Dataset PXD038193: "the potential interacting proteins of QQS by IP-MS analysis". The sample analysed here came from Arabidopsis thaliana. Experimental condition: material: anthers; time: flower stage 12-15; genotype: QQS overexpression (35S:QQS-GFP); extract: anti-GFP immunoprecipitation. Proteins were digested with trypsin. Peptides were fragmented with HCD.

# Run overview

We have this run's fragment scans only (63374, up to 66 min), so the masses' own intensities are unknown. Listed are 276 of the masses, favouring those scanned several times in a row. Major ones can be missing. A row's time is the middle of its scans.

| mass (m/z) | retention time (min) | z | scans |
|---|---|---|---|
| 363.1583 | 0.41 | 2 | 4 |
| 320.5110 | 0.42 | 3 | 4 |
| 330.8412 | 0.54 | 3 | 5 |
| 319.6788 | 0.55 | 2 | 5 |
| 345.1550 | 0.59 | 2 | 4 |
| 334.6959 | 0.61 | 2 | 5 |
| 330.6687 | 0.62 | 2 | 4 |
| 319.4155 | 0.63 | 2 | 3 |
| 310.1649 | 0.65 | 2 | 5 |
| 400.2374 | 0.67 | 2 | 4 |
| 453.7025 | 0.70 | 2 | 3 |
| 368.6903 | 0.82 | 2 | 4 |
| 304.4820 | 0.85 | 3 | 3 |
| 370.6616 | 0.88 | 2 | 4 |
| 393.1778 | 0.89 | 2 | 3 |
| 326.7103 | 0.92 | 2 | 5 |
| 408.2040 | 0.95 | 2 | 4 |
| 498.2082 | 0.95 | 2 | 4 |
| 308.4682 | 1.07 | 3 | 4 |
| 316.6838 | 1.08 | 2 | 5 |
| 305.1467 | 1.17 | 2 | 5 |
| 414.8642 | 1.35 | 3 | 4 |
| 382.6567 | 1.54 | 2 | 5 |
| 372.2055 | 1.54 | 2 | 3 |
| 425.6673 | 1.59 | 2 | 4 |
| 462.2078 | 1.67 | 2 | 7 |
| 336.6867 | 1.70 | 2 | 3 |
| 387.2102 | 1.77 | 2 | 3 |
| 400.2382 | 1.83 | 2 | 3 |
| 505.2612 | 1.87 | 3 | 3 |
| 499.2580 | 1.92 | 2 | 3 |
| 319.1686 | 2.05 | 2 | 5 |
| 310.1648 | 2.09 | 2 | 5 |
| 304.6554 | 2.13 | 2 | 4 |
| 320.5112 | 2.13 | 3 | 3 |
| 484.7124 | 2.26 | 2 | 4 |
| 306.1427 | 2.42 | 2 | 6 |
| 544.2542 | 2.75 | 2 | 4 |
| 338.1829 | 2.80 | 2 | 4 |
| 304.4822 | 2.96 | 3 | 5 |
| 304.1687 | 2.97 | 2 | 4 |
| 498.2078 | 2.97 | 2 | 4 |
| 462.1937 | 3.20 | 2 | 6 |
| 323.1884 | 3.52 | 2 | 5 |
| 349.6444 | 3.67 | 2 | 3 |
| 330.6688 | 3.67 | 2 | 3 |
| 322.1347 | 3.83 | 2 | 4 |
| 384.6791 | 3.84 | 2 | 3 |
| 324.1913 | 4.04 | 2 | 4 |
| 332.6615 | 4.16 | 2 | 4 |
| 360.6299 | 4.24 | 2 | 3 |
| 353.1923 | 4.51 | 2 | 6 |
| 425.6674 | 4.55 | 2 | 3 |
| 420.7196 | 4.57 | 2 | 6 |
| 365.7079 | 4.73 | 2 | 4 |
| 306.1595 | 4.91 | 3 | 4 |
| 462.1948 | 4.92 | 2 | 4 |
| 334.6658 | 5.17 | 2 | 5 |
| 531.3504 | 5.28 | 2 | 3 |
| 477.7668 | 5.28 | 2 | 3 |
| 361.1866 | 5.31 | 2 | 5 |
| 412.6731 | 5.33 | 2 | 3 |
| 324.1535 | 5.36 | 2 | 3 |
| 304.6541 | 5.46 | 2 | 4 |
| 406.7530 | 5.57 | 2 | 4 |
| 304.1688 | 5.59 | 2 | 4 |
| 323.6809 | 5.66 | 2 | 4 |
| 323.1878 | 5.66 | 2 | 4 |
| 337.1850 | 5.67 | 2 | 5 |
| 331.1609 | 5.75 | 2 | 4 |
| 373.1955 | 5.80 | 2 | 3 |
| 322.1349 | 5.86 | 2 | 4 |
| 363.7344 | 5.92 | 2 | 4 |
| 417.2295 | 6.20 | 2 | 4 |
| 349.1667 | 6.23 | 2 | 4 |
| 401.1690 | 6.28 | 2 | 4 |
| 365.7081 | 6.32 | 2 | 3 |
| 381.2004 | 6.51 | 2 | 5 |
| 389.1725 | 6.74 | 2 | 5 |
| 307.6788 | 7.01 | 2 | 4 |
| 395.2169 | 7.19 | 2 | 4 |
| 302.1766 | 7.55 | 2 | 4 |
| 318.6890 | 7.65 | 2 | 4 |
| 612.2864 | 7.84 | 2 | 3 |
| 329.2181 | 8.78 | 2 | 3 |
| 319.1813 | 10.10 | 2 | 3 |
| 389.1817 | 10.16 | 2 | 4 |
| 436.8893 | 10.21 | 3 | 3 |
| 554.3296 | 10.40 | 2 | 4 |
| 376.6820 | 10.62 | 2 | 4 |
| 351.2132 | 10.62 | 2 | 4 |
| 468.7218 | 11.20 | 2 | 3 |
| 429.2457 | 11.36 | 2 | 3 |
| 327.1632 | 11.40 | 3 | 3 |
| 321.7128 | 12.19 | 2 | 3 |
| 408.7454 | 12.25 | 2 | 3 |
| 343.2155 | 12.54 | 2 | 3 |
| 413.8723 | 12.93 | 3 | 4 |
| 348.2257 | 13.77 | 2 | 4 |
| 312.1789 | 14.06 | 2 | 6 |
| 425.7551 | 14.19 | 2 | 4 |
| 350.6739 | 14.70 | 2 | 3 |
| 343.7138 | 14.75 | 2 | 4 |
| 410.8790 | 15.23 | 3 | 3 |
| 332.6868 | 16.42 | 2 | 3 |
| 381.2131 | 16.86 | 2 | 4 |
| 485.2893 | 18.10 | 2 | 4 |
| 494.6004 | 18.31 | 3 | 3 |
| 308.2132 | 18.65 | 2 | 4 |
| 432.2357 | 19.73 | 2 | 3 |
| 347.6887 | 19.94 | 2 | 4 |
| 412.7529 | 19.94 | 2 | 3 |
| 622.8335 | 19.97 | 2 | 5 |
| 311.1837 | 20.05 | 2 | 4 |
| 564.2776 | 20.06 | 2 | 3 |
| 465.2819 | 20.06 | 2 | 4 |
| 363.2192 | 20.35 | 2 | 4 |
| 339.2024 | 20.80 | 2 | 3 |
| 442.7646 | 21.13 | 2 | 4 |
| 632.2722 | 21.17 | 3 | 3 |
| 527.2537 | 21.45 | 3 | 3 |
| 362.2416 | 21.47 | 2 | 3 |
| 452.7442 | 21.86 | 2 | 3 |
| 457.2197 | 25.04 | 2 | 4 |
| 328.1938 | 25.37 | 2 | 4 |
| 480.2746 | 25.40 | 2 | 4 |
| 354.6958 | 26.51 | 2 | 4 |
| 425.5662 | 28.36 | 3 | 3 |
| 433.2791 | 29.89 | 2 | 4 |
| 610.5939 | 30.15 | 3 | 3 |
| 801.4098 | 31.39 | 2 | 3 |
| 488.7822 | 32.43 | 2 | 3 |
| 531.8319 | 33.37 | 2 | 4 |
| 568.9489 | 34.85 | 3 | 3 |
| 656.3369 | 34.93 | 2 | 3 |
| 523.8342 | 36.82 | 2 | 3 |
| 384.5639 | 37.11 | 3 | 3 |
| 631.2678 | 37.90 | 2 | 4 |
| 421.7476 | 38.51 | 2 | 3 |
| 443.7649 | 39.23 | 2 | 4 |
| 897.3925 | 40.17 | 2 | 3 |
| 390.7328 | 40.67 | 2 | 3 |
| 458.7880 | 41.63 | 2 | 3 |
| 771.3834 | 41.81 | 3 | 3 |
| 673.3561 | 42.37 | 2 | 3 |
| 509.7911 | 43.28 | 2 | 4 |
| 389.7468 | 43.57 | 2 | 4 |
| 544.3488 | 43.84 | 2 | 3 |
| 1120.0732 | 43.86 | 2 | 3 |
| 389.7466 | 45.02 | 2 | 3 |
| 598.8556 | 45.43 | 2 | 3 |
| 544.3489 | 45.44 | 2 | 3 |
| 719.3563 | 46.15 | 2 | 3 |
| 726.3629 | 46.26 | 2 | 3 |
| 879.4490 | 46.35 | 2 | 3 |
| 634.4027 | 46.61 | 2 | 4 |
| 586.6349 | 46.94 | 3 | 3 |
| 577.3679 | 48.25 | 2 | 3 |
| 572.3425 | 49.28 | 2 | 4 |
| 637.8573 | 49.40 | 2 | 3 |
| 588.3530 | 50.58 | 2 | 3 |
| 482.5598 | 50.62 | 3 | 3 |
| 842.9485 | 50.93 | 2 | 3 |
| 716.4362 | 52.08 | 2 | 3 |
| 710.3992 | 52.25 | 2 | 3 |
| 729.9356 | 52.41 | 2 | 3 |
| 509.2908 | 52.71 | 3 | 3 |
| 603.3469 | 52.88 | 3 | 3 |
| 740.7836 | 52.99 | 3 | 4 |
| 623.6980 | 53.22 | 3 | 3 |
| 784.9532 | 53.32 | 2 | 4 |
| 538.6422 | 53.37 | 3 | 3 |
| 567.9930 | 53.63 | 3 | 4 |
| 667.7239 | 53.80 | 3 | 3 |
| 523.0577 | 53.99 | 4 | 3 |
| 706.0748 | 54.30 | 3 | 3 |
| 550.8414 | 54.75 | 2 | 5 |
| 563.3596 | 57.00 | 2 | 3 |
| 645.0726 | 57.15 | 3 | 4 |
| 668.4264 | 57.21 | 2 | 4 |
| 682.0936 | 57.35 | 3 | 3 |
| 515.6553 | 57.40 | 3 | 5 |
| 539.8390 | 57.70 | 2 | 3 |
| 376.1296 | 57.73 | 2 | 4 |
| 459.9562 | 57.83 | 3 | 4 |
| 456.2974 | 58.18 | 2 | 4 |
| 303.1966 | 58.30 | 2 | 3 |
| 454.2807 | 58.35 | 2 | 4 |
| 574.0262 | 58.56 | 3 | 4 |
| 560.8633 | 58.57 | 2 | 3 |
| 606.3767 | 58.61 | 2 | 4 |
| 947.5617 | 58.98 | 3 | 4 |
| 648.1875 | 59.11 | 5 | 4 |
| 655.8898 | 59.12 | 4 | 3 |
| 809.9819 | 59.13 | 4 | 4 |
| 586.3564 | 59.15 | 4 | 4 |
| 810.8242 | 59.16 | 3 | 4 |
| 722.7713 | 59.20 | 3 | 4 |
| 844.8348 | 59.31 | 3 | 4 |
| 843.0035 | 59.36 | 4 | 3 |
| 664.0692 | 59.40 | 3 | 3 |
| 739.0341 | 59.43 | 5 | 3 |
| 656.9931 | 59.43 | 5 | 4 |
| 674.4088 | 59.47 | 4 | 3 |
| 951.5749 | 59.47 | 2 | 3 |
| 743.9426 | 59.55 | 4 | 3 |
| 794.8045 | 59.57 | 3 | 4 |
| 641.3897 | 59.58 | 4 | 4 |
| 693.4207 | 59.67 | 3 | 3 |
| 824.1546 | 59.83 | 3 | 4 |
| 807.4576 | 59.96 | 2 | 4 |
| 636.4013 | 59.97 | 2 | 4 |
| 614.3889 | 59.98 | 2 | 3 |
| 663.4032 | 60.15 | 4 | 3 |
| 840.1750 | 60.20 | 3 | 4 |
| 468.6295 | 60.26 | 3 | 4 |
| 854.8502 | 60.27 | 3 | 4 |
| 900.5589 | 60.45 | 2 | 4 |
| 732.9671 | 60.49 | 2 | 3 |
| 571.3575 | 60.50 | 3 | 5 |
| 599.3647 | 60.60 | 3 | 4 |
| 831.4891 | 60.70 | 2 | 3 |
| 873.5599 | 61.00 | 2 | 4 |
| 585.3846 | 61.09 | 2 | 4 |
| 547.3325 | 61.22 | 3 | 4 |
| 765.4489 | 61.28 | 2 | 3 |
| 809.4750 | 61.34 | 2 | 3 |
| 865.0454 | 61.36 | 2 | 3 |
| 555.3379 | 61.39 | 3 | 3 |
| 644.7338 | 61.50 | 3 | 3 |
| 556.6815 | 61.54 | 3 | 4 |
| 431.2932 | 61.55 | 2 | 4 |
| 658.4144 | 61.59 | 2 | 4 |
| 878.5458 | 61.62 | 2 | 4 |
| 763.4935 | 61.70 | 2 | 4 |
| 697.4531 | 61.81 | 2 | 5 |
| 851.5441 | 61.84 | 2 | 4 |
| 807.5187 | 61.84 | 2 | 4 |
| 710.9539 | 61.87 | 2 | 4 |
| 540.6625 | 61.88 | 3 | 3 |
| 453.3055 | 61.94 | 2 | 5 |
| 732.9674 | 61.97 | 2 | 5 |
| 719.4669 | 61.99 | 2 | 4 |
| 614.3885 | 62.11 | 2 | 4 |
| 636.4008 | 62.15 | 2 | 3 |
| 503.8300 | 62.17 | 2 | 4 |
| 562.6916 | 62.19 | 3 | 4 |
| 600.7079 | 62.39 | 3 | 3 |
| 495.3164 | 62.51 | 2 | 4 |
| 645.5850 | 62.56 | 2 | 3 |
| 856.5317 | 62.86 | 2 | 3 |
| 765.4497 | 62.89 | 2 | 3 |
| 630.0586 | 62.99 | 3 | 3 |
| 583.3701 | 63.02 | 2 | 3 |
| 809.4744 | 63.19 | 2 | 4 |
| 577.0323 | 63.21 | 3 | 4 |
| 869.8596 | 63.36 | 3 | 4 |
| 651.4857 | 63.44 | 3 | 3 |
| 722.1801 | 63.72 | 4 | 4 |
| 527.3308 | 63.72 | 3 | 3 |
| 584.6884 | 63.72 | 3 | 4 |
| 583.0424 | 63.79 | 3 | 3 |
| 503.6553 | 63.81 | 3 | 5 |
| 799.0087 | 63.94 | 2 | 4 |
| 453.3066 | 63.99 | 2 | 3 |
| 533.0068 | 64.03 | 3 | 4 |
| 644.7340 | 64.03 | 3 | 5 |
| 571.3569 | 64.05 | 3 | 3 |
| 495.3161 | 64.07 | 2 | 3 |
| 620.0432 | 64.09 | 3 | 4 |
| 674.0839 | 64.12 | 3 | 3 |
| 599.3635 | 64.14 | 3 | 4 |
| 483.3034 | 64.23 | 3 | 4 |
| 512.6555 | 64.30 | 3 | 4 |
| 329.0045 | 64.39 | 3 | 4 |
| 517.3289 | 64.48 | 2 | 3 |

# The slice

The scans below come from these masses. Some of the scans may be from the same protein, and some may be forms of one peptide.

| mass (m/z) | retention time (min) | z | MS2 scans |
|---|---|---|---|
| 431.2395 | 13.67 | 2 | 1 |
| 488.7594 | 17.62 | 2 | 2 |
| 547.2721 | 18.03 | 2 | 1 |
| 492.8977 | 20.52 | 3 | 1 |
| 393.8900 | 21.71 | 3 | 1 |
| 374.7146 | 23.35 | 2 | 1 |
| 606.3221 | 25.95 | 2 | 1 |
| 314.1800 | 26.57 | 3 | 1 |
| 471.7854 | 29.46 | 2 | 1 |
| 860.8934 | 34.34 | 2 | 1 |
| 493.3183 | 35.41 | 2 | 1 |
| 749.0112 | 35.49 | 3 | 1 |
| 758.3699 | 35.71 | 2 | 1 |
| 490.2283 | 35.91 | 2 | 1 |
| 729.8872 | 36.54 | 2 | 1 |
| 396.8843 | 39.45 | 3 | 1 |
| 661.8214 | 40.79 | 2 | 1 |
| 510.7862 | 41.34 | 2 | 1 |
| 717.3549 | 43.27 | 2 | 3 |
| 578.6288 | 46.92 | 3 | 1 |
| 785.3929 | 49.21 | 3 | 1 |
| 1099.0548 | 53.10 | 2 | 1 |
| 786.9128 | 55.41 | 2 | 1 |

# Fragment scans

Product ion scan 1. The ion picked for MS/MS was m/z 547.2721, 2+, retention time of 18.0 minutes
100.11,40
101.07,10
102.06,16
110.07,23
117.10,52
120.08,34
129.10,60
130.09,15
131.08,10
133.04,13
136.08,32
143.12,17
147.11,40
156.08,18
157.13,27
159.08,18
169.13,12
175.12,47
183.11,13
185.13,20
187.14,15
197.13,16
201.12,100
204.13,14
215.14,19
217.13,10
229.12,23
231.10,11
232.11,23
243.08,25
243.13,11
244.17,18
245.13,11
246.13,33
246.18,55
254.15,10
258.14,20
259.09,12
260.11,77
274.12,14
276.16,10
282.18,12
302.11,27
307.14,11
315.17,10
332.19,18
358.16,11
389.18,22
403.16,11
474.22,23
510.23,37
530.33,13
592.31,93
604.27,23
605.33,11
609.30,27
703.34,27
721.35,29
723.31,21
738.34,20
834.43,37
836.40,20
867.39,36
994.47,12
Peak identities: 101.07 (imm Q) | 102.06 (imm E) | 129.10 (y1-18) | 130.09 (y1-17) | 133.04 (imm C(cam)) | 136.08 (imm Y) | 147.11 (y1) | 204.13 (y2) | 232.11 (a2) | 260.11 (b2) | 315.17 (y3-17) | 332.19 (y3) | 389.18 (internal-PYQ) | 403.16 (internal-C[Carbamidomethyl]IE) | 592.31 (y5) | 703.34 (y6-18) | 721.35 (y6) | 834.43 (y7) | 994.47 (y8)
Rank 1: VC[Carbamidomethyl]IEPYQGK
ID confidence: confident
Protein: Vacuolar protein sorting-associated protein 26B (VPS26B, Q9T091)

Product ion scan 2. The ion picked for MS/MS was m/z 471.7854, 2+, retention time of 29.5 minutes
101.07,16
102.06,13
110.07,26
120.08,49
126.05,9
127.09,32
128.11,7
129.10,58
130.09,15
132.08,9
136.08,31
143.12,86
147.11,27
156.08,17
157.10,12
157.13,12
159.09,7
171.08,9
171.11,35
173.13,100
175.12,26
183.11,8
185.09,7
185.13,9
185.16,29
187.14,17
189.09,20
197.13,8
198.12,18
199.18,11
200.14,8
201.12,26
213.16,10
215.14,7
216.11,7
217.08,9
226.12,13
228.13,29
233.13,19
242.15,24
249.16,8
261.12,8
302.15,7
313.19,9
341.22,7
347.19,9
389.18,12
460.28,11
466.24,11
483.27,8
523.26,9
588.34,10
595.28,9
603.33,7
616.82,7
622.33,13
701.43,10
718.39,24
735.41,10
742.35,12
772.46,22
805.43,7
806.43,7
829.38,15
Peak identities: 101.07 (imm Q) | 102.06 (imm E) | 129.10 (y1-18) | 130.09 (y1-17) | 143.12 (a2) | 147.11 (y1) | 171.11 (b2) | 242.15 (b3) | 313.19 (internal-ALQ) | 347.19 (y3) | 460.28 (y4) | 588.34 (y5) | 701.43 (y6) | 772.46 (y7)
Rank 1: GLALQLAEK
ID confidence: confident
Protein: NADPH-dependent aldehyde reductase 1, chloroplastic (ChlADR1, Q9FZ42)

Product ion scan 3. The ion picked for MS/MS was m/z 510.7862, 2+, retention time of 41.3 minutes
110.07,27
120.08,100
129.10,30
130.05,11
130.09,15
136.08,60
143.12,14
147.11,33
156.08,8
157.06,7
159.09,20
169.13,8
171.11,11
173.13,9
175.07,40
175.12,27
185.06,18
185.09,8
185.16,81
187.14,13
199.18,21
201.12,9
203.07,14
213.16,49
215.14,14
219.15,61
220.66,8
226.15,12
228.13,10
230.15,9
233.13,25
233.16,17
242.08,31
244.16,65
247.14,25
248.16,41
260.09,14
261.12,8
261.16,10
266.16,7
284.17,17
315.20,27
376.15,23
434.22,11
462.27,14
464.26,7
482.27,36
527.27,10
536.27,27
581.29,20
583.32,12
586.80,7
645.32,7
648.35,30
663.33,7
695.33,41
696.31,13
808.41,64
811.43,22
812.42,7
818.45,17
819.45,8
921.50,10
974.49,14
Peak identities: 120.08 (imm F) | 175.12 (y1) | 185.16 (a2) | 213.16 (b2) | 434.22 (y3) | 581.29 (y4) | 695.33 (y5) | 808.41 (y6) | 921.50 (y7)
Rank 1: VLLNFMQR
ID confidence: confident
Protein: Nicotinate-nucleotide pyrophosphorylase [carboxylating], chloroplastic (QPT, Q9ZU32)
Likely interfering peptide: DSGLWFAPK, 2+, precursor 510.76. Ions: 147.11 (y1) | 203.07 (b2) | 244.16 (y2) | 260.09 (b3) | 315.20 (y3) | 462.27 (y4) | 648.35 (y5) | 818.45 (y7)

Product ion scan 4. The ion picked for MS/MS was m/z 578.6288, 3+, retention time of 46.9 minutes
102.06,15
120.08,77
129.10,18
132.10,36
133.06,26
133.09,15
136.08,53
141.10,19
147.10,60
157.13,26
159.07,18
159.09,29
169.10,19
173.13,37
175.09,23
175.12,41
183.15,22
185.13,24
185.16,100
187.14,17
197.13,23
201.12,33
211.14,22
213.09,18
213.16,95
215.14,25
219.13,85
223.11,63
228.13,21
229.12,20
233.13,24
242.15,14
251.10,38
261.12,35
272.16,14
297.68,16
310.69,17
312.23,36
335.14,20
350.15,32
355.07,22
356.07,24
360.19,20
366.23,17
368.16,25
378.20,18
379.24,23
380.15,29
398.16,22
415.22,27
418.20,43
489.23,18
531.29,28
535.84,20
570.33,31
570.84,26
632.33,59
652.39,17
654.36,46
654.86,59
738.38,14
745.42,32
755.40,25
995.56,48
Peak identities: 102.06 (imm E) | 136.08 (imm Y) | 175.12 (y1) | 223.11 (a2) | 251.10 (b2) | 380.15 (b3) | 418.20 (y4) | 531.29 (y5) | 632.33 (y6) | 745.42 (y7)
Rank 1: SYELPDGQVITIGGER
ID confidence: probable
Protein: Actin-11 (ACT11, P53496)

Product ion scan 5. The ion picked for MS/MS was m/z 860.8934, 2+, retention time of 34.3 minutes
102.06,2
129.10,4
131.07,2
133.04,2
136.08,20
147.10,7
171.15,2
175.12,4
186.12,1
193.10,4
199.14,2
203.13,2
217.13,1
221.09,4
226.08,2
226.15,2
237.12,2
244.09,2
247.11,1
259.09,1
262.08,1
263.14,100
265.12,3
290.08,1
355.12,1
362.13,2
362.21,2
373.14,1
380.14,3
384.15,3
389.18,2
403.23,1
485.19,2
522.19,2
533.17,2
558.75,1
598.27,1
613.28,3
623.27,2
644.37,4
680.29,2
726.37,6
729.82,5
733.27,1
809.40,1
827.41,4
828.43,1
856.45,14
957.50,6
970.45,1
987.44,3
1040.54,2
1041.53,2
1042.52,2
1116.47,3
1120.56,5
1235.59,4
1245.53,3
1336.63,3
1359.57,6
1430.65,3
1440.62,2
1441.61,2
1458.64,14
Peak identities: 102.06 (imm E) | 136.08 (imm Y) | 175.12 (y1) | 193.10 (a2) | 221.09 (b2) | 362.13 (internal-YTD-18) | 380.14 (internal-YTD) | 384.15 (b3) | 403.23 (y3) | 644.37 (y5) | 856.45 (y7) | 957.50 (y8) | 1120.56 (y9) | 1235.59 (y10) | 1336.63 (y11)
Rank 1: GYYTDYTPDQIVER as its M+1 isotope
ID confidence: probable
Protein: Formiminotransferase cyclodeaminase-like protein (FTCD-L, Q9SKT4)

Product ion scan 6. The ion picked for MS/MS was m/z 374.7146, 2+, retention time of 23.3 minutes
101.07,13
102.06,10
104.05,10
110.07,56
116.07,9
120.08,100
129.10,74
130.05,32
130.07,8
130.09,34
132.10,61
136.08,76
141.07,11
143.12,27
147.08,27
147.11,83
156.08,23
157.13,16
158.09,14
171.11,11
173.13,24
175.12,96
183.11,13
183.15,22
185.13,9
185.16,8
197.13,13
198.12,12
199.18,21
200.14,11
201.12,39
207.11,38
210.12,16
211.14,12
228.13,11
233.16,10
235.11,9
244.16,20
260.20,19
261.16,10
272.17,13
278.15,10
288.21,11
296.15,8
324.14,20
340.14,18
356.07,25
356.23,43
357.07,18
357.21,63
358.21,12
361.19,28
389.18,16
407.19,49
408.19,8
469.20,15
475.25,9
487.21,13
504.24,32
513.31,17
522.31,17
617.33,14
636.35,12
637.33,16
Peak identities: none made
Rank 1: no confident match

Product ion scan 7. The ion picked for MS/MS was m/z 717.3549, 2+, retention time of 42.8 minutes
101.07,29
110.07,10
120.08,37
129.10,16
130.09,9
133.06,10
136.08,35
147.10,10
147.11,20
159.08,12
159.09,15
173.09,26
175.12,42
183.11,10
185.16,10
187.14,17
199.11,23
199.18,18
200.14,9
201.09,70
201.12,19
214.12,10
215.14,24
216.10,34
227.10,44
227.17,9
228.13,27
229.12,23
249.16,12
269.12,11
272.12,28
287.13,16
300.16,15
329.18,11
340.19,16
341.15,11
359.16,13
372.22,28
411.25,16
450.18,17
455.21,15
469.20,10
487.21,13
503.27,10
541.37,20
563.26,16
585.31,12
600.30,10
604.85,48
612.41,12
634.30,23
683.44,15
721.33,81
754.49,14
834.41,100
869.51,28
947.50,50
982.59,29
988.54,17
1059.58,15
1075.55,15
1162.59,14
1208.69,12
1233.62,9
Peak identities: 101.07 (imm Q) | 173.09 (a2) | 175.12 (y1) | 201.09 (b2) | 269.12 (internal-ASQ-18) | 272.12 (b3) | 287.13 (internal-ASQ) | 329.18 (internal-SQI) | 341.15 (b4-18) | 450.18 (y3) | 469.20 (b5-18) | 487.21 (b5) | 563.26 (y4) | 600.30 (b6) | 634.30 (y5) | 721.33 (y6) | 834.41 (y7) | 947.50 (y8) | 1075.55 (y9) | 1162.59 (y10) | 1233.62 (y11)
Rank 1: AEASQIISALC[Carbamidomethyl]DR
ID confidence: confident
Protein: Sister chromatid cohesion protein PDS5 homolog A (PDS5A, B6EUB3)

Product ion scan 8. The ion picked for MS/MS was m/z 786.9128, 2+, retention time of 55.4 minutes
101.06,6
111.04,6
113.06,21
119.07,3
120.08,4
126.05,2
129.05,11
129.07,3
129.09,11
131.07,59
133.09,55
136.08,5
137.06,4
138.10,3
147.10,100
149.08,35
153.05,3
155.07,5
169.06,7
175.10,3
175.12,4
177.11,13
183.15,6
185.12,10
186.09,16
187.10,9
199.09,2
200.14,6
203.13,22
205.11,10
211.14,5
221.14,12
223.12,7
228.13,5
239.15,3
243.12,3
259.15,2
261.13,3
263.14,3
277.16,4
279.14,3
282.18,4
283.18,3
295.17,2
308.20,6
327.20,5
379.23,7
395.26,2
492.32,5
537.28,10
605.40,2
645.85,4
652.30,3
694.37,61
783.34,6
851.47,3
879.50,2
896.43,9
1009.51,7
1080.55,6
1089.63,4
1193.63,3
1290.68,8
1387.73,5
Peak identities: 120.08 (imm F) | 169.06 (b2-17) | 175.12 (y1) | 186.09 (b2) | 282.18 (internal-PLA) | 308.20 (internal-PPL) | 379.23 (internal-PPLA) | 395.26 (internal-PLAI) | 492.32 (internal-PPLAI) | 537.28 (y5) | 605.40 (internal-PPLAIL) | 645.85 (y12(2+)) | 652.30 (y6) | 694.37 (y13(2+)) | 783.34 (y7) | 896.43 (y8) | 1009.51 (y9) | 1080.55 (y10) | 1193.63 (y11) | 1290.68 (y12) | 1387.73 (y13)
Rank 1: GQPPLAILMDFGSAR
ID confidence: confident
Protein: non-specific serine/threonine protein kinase (At5g08160, A0A178UQ32)

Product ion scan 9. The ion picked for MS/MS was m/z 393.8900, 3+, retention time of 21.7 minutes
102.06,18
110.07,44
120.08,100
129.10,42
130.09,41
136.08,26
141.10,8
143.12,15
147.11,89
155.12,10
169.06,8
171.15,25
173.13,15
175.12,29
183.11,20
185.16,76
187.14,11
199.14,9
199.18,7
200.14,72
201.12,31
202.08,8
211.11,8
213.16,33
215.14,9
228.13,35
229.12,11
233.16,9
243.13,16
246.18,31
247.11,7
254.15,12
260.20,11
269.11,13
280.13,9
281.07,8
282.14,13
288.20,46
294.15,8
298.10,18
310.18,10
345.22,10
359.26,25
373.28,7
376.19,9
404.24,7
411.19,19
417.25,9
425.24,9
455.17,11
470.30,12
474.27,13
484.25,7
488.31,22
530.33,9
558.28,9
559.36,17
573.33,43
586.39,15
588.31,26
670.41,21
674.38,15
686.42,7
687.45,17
Peak identities: 110.07 (imm H) | 129.10 (y1-18) | 130.09 (y1-17) | 147.11 (y1) | 173.13 (y3(2+)) | 185.16 (a2) | 213.16 (b2) | 246.18 (y2) | 404.24 (y7(2+)) | 425.24 (internal-PLDV) | 484.25 (y8(2+)) | 670.41 (y6)
Rank 1: LVC[Carbamidomethyl]HPLDVVK
ID confidence: confident
Protein: Mitochondrial thiamine diphosphate carrier 1 (At3g21390, Q8RXZ9) (or a close relative)

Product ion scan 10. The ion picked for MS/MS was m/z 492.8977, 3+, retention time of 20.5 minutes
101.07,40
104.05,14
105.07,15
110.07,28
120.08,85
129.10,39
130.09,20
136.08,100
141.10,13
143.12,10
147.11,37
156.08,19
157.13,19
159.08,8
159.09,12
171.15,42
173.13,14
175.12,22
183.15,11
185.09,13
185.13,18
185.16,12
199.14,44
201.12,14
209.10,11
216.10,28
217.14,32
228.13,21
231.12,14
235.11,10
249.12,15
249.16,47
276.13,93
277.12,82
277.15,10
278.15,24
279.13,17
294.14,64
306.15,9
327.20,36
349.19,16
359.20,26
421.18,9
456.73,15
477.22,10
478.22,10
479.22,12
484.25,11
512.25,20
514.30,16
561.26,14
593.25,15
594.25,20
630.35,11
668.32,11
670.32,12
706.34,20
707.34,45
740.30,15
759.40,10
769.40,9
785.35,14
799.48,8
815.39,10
Peak identities: 104.05 (imm M) | 110.07 (imm H) | 129.10 (y1-18) | 130.09 (y1-17) | 136.08 (imm Y) | 147.11 (y1) | 185.09 (a2) | 278.15 (y2) | 306.15 (internal-PAH) | 349.19 (y3) | 421.18 (b4) | 512.25 (y4) | 670.32 (y6) | 785.35 (y7)
Rank 1: DPAHLSADGTYAMK
ID confidence: confident
Protein: non-specific serine/threonine protein kinase (At5g08160, A0A178UQ32)

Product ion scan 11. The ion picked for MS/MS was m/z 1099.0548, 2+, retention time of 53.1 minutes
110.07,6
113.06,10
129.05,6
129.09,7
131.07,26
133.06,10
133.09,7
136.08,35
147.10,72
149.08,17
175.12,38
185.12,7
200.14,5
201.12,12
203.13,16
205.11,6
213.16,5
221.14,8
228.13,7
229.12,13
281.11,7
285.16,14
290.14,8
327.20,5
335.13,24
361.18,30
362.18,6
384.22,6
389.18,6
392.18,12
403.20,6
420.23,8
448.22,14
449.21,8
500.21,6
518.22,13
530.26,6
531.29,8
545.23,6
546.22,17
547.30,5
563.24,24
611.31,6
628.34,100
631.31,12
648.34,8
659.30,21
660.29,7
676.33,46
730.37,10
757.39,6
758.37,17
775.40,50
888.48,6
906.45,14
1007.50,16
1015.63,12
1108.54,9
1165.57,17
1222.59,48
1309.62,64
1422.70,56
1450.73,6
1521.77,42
Peak identities: 136.08 (imm Y) | 175.12 (y1) | 200.14 (internal-NI-28) | 201.12 (a2) | 213.16 (internal-IV) | 228.13 (internal-NI) | 229.12 (b2) | 285.16 (internal-GNI) | 290.14 (y2) | 327.20 (internal-NIV) | 335.13 (internal-YGN) | 361.18 (y3) | 384.22 (internal-GNIV) | 392.18 (b3) | 448.22 (internal-LYGN) | 449.21 (b4) | 531.29 (y5) | 546.22 (b5-17) | 563.24 (b5) | 611.31 (y6-17) | 628.34 (y6) | 648.34 (a6) | 659.30 (b6-17) | 676.33 (b6) | 757.39 (b7-18) | 758.37 (b7-17) | 775.40 (b7) | 888.48 (b8) | 906.45 (y8) | 1007.50 (y9) | 1108.54 (y10) | 1165.57 (y11) | 1222.59 (y12) | 1309.62 (y13) | 1422.70 (b14) | 1521.77 (y15)
Rank 1: DLYGNIVLSGGTTMFPGIADR
ID confidence: confident
Protein: Actin-11 (ACT11, P53496) (or a close relative)

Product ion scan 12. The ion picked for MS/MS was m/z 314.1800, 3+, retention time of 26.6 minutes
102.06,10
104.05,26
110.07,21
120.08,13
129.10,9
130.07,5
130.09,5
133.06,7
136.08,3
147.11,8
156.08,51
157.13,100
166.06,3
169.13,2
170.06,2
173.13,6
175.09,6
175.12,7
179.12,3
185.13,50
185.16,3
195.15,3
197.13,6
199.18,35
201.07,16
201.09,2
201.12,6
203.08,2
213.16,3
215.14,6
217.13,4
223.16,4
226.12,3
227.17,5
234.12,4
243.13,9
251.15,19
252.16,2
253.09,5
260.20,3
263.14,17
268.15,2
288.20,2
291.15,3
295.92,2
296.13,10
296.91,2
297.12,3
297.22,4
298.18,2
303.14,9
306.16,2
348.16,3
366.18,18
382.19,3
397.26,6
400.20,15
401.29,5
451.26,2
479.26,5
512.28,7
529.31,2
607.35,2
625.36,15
Peak identities: 104.05 (imm M) | 110.07 (imm H) | 129.10 (y1-18) | 130.09 (y1-17) | 147.11 (y1) | 175.09 (a2) | 203.08 (b2) | 260.20 (y2) | 397.26 (y3) | 512.28 (y4) | 607.35 (y5-18) | 625.36 (y5)
Rank 1: MAILDHIK
ID confidence: confident
Protein: Sister chromatid cohesion protein PDS5 homolog A (PDS5A, B6EUB3)

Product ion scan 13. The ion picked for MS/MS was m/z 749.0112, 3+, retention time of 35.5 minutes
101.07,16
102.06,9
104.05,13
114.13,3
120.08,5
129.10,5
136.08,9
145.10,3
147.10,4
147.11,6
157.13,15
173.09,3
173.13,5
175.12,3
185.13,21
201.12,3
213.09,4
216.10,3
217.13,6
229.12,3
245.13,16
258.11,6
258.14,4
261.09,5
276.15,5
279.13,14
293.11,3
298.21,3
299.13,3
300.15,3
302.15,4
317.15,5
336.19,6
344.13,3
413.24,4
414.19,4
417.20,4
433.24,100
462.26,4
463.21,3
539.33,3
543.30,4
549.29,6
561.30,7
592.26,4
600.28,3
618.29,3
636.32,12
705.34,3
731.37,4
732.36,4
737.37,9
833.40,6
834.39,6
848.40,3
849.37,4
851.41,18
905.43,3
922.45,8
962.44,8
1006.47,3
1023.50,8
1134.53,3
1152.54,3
Peak identities: 101.07 (imm Q) | 102.06 (imm E) | 104.05 (imm M) | 129.10 (y1-18) | 136.08 (imm Y) | 147.11 (y1) | 157.13 (a2) | 185.13 (b2) | 258.14 (y2-18) | 276.15 (y2) | 298.21 (b3) | 300.15 (internal-ALD) | 413.24 (b4) | 417.20 (y8-18(2+)) | 462.26 (y4) | 549.29 (y5) | 636.32 (y6) | 705.34 (b6) | 737.37 (y7) | 833.40 (b7) | 834.39 (y8-17) | 851.41 (y8) | 905.43 (y9-17) | 922.45 (y9) | 962.44 (b8) | 1006.47 (y10-17) | 1023.50 (y10) | 1134.53 (y11-18) | 1152.54 (y11)
Rank 1: IALDYEQEMETANTSSSVEK
ID confidence: confident
Protein: Actin-11 (ACT11, P53496)

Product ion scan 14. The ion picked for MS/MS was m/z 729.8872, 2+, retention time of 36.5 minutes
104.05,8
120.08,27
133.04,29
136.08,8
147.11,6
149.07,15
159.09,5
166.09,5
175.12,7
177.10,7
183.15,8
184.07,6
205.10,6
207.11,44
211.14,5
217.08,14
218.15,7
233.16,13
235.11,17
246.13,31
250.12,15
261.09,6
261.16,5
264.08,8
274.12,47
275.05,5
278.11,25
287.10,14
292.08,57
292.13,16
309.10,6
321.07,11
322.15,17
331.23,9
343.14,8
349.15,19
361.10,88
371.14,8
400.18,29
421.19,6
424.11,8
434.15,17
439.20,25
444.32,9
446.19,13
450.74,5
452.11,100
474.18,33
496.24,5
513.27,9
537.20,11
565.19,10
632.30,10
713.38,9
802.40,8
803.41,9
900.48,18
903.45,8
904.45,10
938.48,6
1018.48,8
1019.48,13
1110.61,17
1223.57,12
Peak identities: 136.08 (imm Y) | 147.11 (y1) | 250.12 (a2) | 261.09 (b2-17) | 278.11 (b2) | 349.15 (b3) | 450.74 (y8(2+)) | 900.48 (y8) | 1110.61 (y10)
Rank 1: NYAPLPDINNSIK
ID confidence: probable
Protein: Vacuolar protein sorting-associated protein 26B (VPS26B, Q9T091)
Likely interfering peptide: SFGFDTAVEEAQR, 2+, precursor 728.84. Ions: 175.12 (y1) | 235.11 (b2) | 292.13 (b3) | 439.20 (b4) | 632.30 (y5) | 802.40 (y7) | 903.45 (y8) | 1018.48 (y9)

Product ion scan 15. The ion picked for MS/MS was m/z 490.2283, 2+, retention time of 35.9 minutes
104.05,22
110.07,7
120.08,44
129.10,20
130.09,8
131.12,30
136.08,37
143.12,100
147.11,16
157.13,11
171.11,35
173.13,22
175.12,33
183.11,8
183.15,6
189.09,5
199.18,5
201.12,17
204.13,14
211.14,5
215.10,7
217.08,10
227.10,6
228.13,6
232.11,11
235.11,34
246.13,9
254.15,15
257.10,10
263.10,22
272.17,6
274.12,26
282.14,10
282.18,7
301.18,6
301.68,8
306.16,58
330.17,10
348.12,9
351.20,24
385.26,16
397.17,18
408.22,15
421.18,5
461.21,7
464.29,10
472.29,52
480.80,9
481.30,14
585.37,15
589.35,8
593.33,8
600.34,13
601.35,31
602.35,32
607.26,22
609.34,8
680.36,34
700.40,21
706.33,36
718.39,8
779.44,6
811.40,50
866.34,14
Peak identities: 104.05 (imm M) | 175.12 (y1) | 246.13 (a2) | 274.12 (b2) | 306.16 (y2) | 421.18 (y3) | 607.26 (y4) | 706.33 (y5)
Rank 1: LC[Carbamidomethyl]VWDMR
ID confidence: confident
Protein: At2g43770 (At2g43770, O22826)

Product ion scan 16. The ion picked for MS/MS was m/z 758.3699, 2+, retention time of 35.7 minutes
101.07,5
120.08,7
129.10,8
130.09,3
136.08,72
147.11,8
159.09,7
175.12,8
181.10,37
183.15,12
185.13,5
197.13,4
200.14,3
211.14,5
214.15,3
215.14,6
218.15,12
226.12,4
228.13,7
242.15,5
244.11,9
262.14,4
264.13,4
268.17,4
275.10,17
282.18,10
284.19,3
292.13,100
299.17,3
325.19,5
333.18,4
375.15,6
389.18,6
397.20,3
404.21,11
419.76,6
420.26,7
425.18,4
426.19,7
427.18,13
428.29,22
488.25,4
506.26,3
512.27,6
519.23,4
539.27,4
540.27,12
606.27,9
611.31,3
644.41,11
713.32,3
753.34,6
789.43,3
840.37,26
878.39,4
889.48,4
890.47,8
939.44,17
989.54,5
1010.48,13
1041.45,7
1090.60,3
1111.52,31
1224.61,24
Peak identities: 101.07 (imm Q) | 120.08 (imm F) | 129.10 (y1-18) | 130.09 (y1-17) | 136.08 (imm Y) | 147.11 (y1) | 197.13 (internal-IT-18) | 214.15 (internal-QI-28) | 215.14 (internal-IT) | 242.15 (internal-QI) | 262.14 (y2) | 264.13 (a2) | 275.10 (b2-17) | 292.13 (b2) | 333.18 (y3) | 404.21 (y4) | 488.25 (b4-18) | 506.26 (b4) | 606.27 (y6) | 753.34 (y7) | 840.37 (y8) | 939.44 (y9) | 1010.48 (y10) | 1111.52 (y11) | 1224.61 (y12)
Rank 1: YQITAVSFSDAADK
ID confidence: confident
Protein: At2g43770 (At2g43770, O22826)

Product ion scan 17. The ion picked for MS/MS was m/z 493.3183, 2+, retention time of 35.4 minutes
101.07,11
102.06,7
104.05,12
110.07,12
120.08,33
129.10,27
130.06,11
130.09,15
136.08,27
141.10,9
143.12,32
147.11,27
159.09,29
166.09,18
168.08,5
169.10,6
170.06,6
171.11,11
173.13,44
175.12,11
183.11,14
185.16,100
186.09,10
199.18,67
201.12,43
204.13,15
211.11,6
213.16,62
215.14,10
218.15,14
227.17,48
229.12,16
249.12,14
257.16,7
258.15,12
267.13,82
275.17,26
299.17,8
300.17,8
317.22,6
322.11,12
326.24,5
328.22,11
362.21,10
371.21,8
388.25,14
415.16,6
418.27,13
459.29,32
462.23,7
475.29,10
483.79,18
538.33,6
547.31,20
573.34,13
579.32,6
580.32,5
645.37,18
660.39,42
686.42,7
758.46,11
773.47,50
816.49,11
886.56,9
Peak identities: 102.06 (imm E) | 129.10 (y1-18) | 130.09 (y1-17) | 147.11 (y1) | 185.16 (a2) | 201.12 (y2-17) | 213.16 (b2) | 218.15 (y2) | 317.22 (y3) | 326.24 (b3) | 418.27 (y4) | 547.31 (y5) | 660.39 (y6) | 773.47 (y7) | 886.56 (y8)
Rank 1: VLILETVAK
ID confidence: confident
Protein: Sister chromatid cohesion protein PDS5 homolog A (PDS5A, B6EUB3)
Likely interfering peptide: QGLLNALAGK, 2+, precursor 492.80. Ions: 186.09 (b2) | 204.13 (y2) | 275.17 (y3) | 299.17 (b3) | 388.25 (y4) | 459.29 (y5) | 573.34 (y6) | 686.42 (y7)

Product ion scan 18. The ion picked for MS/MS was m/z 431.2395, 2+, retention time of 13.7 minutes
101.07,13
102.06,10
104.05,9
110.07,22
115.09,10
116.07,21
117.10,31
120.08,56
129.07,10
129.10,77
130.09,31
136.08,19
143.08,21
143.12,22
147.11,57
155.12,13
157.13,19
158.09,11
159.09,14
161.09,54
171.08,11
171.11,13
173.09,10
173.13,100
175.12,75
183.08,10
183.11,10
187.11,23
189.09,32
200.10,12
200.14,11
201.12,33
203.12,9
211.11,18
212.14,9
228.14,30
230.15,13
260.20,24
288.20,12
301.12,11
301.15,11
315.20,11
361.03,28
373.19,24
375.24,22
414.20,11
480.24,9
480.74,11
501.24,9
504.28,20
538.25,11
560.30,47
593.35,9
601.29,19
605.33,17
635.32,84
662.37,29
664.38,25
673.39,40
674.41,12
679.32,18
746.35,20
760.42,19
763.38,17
Peak identities: 102.06 (imm E) | 129.10 (y1-18) | 130.09 (y1-17) | 147.11 (y1) | 161.09 (a2) | 171.08 (b2-18) | 189.09 (b2) | 260.20 (y2) | 301.12 (internal-GNE) | 414.20 (internal-LGNE) | 560.30 (y5) | 673.39 (y6) | 760.42 (y7)
Rank 1: TSLGNELK
ID confidence: confident
Protein: Cytochrome P450, family 706, subfamily A, polypeptide 1 (CYP706A1, F4JLY4)

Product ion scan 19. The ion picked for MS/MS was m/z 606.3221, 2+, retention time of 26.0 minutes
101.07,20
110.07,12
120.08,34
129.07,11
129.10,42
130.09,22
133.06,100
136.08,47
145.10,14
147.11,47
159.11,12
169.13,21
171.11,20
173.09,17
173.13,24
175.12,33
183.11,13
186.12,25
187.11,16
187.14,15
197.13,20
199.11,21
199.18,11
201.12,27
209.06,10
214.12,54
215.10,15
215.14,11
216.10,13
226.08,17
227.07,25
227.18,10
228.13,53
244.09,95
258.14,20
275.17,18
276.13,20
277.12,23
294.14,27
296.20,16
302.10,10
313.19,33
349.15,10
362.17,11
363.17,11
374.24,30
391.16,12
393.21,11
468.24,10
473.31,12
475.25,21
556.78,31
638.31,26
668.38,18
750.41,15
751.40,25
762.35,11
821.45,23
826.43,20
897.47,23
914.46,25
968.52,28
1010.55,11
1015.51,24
Peak identities: 129.10 (y1-18) | 130.09 (y1-17) | 136.08 (imm Y) | 147.11 (y1) | 169.13 (a2) | 197.13 (b2) | 258.14 (y2-18) | 362.17 (internal-PTY) | 363.17 (internal-YGAA) | 475.25 (y5) | 556.78 (y10(2+)) | 638.31 (y6) | 751.40 (y7) | 914.46 (y8) | 1015.51 (y9)
Rank 1: VPTYLYGAAEK
ID confidence: confident
Protein: Formiminotransferase cyclodeaminase-like protein (FTCD-L, Q9SKT4)

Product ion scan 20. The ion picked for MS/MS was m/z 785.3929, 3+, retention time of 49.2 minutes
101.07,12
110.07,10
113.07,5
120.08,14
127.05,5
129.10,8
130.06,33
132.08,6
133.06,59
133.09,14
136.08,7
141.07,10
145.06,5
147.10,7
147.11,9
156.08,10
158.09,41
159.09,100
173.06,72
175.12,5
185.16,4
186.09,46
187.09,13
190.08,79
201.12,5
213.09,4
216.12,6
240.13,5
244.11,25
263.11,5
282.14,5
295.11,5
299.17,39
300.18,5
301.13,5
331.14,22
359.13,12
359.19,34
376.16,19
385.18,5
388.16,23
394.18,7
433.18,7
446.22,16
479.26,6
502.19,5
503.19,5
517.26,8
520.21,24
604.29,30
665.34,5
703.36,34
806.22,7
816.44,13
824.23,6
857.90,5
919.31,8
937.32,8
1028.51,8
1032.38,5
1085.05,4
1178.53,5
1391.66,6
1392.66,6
Peak identities: 101.07 (imm Q) | 110.07 (imm H) | 127.05 (internal-GS-18) | 129.10 (y1-18) | 145.06 (internal-GS) | 147.11 (y1) | 158.09 (a2) | 159.09 (imm W) | 173.06 (internal-DG) | 186.09 (b2) | 213.09 (internal-PD) | 282.14 (b3-17) | 299.17 (b3) | 359.19 (y3) | 446.22 (y4) | 479.26 (internal-LDLH) | 517.26 (y5) | 604.29 (y6) | 703.36 (y7) | 816.44 (y8) | 857.90 (y16(2+)) | 1028.51 (y19(2+)) | 1085.05 (y20(2+)) | 1391.66 (y14) | 1392.66 (b13-18)
Rank 1: NAILDLHWTSDGSQIVSASPDK
ID confidence: confident
Protein: At2g43770 (At2g43770, O22826)

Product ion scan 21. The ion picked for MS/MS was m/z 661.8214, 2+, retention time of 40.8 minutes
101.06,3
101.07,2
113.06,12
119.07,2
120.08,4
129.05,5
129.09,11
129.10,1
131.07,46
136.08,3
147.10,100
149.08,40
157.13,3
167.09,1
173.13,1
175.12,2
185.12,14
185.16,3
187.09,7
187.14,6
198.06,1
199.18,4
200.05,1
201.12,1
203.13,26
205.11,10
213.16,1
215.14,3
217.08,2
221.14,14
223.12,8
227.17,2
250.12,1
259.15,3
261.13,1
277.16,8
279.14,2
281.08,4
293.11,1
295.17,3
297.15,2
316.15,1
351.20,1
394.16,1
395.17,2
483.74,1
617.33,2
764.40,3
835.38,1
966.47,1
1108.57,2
Peak identities: 120.08 (imm F) | 175.12 (y1) | 617.33 (y6) | 764.40 (y7)
Rank 1: DSADGIFGSLANR
ID confidence: probable
Protein: Exocyst complex component SEC15A (SEC15A, Q9LXX6)

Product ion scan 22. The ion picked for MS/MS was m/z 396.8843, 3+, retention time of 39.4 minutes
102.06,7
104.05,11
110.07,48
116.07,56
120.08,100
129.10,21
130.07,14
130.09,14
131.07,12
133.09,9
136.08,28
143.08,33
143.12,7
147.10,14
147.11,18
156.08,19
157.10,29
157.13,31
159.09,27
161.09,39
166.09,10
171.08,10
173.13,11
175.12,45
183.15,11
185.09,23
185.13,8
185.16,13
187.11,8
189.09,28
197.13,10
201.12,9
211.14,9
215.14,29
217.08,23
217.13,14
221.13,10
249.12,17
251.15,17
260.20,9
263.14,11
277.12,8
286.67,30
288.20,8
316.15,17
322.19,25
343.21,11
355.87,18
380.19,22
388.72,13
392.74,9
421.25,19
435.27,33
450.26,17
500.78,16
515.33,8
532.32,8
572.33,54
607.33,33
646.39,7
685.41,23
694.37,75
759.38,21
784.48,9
Peak identities: 110.07 (imm H) | 120.08 (imm F) | 161.09 (a2) | 171.08 (b2-18) | 175.12 (y1) | 189.09 (b2) | 286.67 (y4(2+)) | 316.15 (internal-TDV) | 322.19 (y2) | 343.21 (y5(2+)) | 392.74 (y6(2+)) | 435.27 (y3) | 450.26 (y7(2+)) | 500.78 (y8(2+)) | 572.33 (y4) | 685.41 (y5) | 784.48 (y6)
Rank 1: STTDVLHIFR
ID confidence: confident
Protein: non-specific serine/threonine protein kinase (At5g08160, A0A178UQ32)

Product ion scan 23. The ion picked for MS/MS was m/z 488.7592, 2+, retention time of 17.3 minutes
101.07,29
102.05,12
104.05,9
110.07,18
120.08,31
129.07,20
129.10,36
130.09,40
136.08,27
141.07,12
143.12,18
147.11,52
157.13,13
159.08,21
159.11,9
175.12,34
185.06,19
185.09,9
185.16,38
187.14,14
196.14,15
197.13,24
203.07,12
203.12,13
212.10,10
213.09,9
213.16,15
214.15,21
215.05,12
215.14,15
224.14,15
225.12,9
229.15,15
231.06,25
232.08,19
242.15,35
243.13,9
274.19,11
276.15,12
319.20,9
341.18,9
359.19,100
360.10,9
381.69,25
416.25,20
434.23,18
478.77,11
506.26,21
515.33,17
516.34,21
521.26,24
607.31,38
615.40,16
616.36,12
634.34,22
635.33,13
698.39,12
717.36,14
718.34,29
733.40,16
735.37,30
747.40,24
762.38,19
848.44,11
Peak identities: 101.07 (a2) | 120.08 (imm F) | 129.07 (b2) | 129.10 (y1-18) | 130.09 (y1-17) | 147.11 (y1) | 214.15 (a3) | 224.14 (b3-18) | 242.15 (b3) | 341.18 (y3-18) | 359.19 (y3) | 506.26 (y4) | 607.31 (y5) | 717.36 (y6-18) | 718.34 (y6-17) | 735.37 (y6) | 848.44 (y7)
Rank 1: GAIQTFPDK
ID confidence: confident
Protein: At2g43770 (At2g43770, O22826)

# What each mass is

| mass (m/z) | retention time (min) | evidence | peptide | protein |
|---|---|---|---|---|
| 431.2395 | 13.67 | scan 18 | TSLGNELK | CYP706A1 |
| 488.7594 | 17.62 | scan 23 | GAIQTFPDK | At2g43770 (O22826) |
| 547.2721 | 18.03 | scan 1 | VC[Carbamidomethyl]IEPYQGK | VPS26B |
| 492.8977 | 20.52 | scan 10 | DPAHLSADGTYAMK | non-specific serine/threonine protein kinase (A0A178UQ32) |
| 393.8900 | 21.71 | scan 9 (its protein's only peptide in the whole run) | LVC[Carbamidomethyl]HPLDVVK | At3g21390 (or a close relative) (rests on one peptide) |
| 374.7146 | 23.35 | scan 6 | unknown | - |
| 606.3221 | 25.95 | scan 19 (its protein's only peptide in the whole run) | VPTYLYGAAEK | FTCD-L (rests on one peptide) |
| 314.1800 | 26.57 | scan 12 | MAILDHIK | PDS5A |
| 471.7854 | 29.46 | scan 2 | GLALQLAEK | ChlADR1 |
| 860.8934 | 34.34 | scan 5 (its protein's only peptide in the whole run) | GYYTDYTPDQIVER as its M+1 isotope | FTCD-L (rests on one peptide) |
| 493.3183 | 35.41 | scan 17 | VLILETVAK | PDS5A |
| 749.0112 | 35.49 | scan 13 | IALDYEQEMETANTSSSVEK | ACT11 |
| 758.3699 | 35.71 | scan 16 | YQITAVSFSDAADK | At2g43770 (O22826) |
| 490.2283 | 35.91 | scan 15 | LC[Carbamidomethyl]VWDMR | At2g43770 (O22826) |
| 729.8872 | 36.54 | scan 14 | NYAPLPDINNSIK | VPS26B |
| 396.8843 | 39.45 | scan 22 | STTDVLHIFR | non-specific serine/threonine protein kinase (A0A178UQ32) |
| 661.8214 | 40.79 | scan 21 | DSADGIFGSLANR | SEC15A |
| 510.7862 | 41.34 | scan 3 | VLLNFMQR | QPT |
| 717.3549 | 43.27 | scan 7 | AEASQIISALC[Carbamidomethyl]DR | PDS5A |
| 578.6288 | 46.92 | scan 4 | SYELPDGQVITIGGER | ACT11 |
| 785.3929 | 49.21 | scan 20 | NAILDLHWTSDGSQIVSASPDK | At2g43770 (O22826) |
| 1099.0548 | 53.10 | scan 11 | DLYGNIVLSGGTTMFPGIADR | ACT11 (or a close relative) |
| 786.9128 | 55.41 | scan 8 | GQPPLAILMDFGSAR | non-specific serine/threonine protein kinase (A0A178UQ32) |

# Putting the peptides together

- Scans 1 and 14: 2 peptides of Vacuolar protein sorting-associated protein 26B (VPS26B, Q9T091). These scans cover residues 52-60 and 153-165 of its 303 residues.
- Scans 4, 11 and 13: 3 peptides of Actin-11 (ACT11, P53496). These scans cover residues 221-256 and 294-314 of its 377 residues. 1 of the peptides could also come from a close relative.
- Scans 5 and 19: 2 peptides of Formiminotransferase cyclodeaminase-like protein (FTCD-L, Q9SKT4). These scans cover residues 128-138 and 276-289 of its 297 residues.
- Scans 7, 12 and 17: 3 peptides of Sister chromatid cohesion protein PDS5 homolog A (PDS5A, B6EUB3). These scans cover residues 124-132, 324-331 and 341-353 of its 1605 residues.
- Scans 8, 10 and 22: 3 peptides of non-specific serine/threonine protein kinase (At5g08160, A0A178UQ32). These scans cover residues 67-80, 158-167 and 200-214 of its 347 residues.
- Scans 15, 16, 20 and 23: 4 peptides of At2g43770 (At2g43770, O22826). These scans cover residues 97-118, 172-194 and 246-252 of its 343 residues.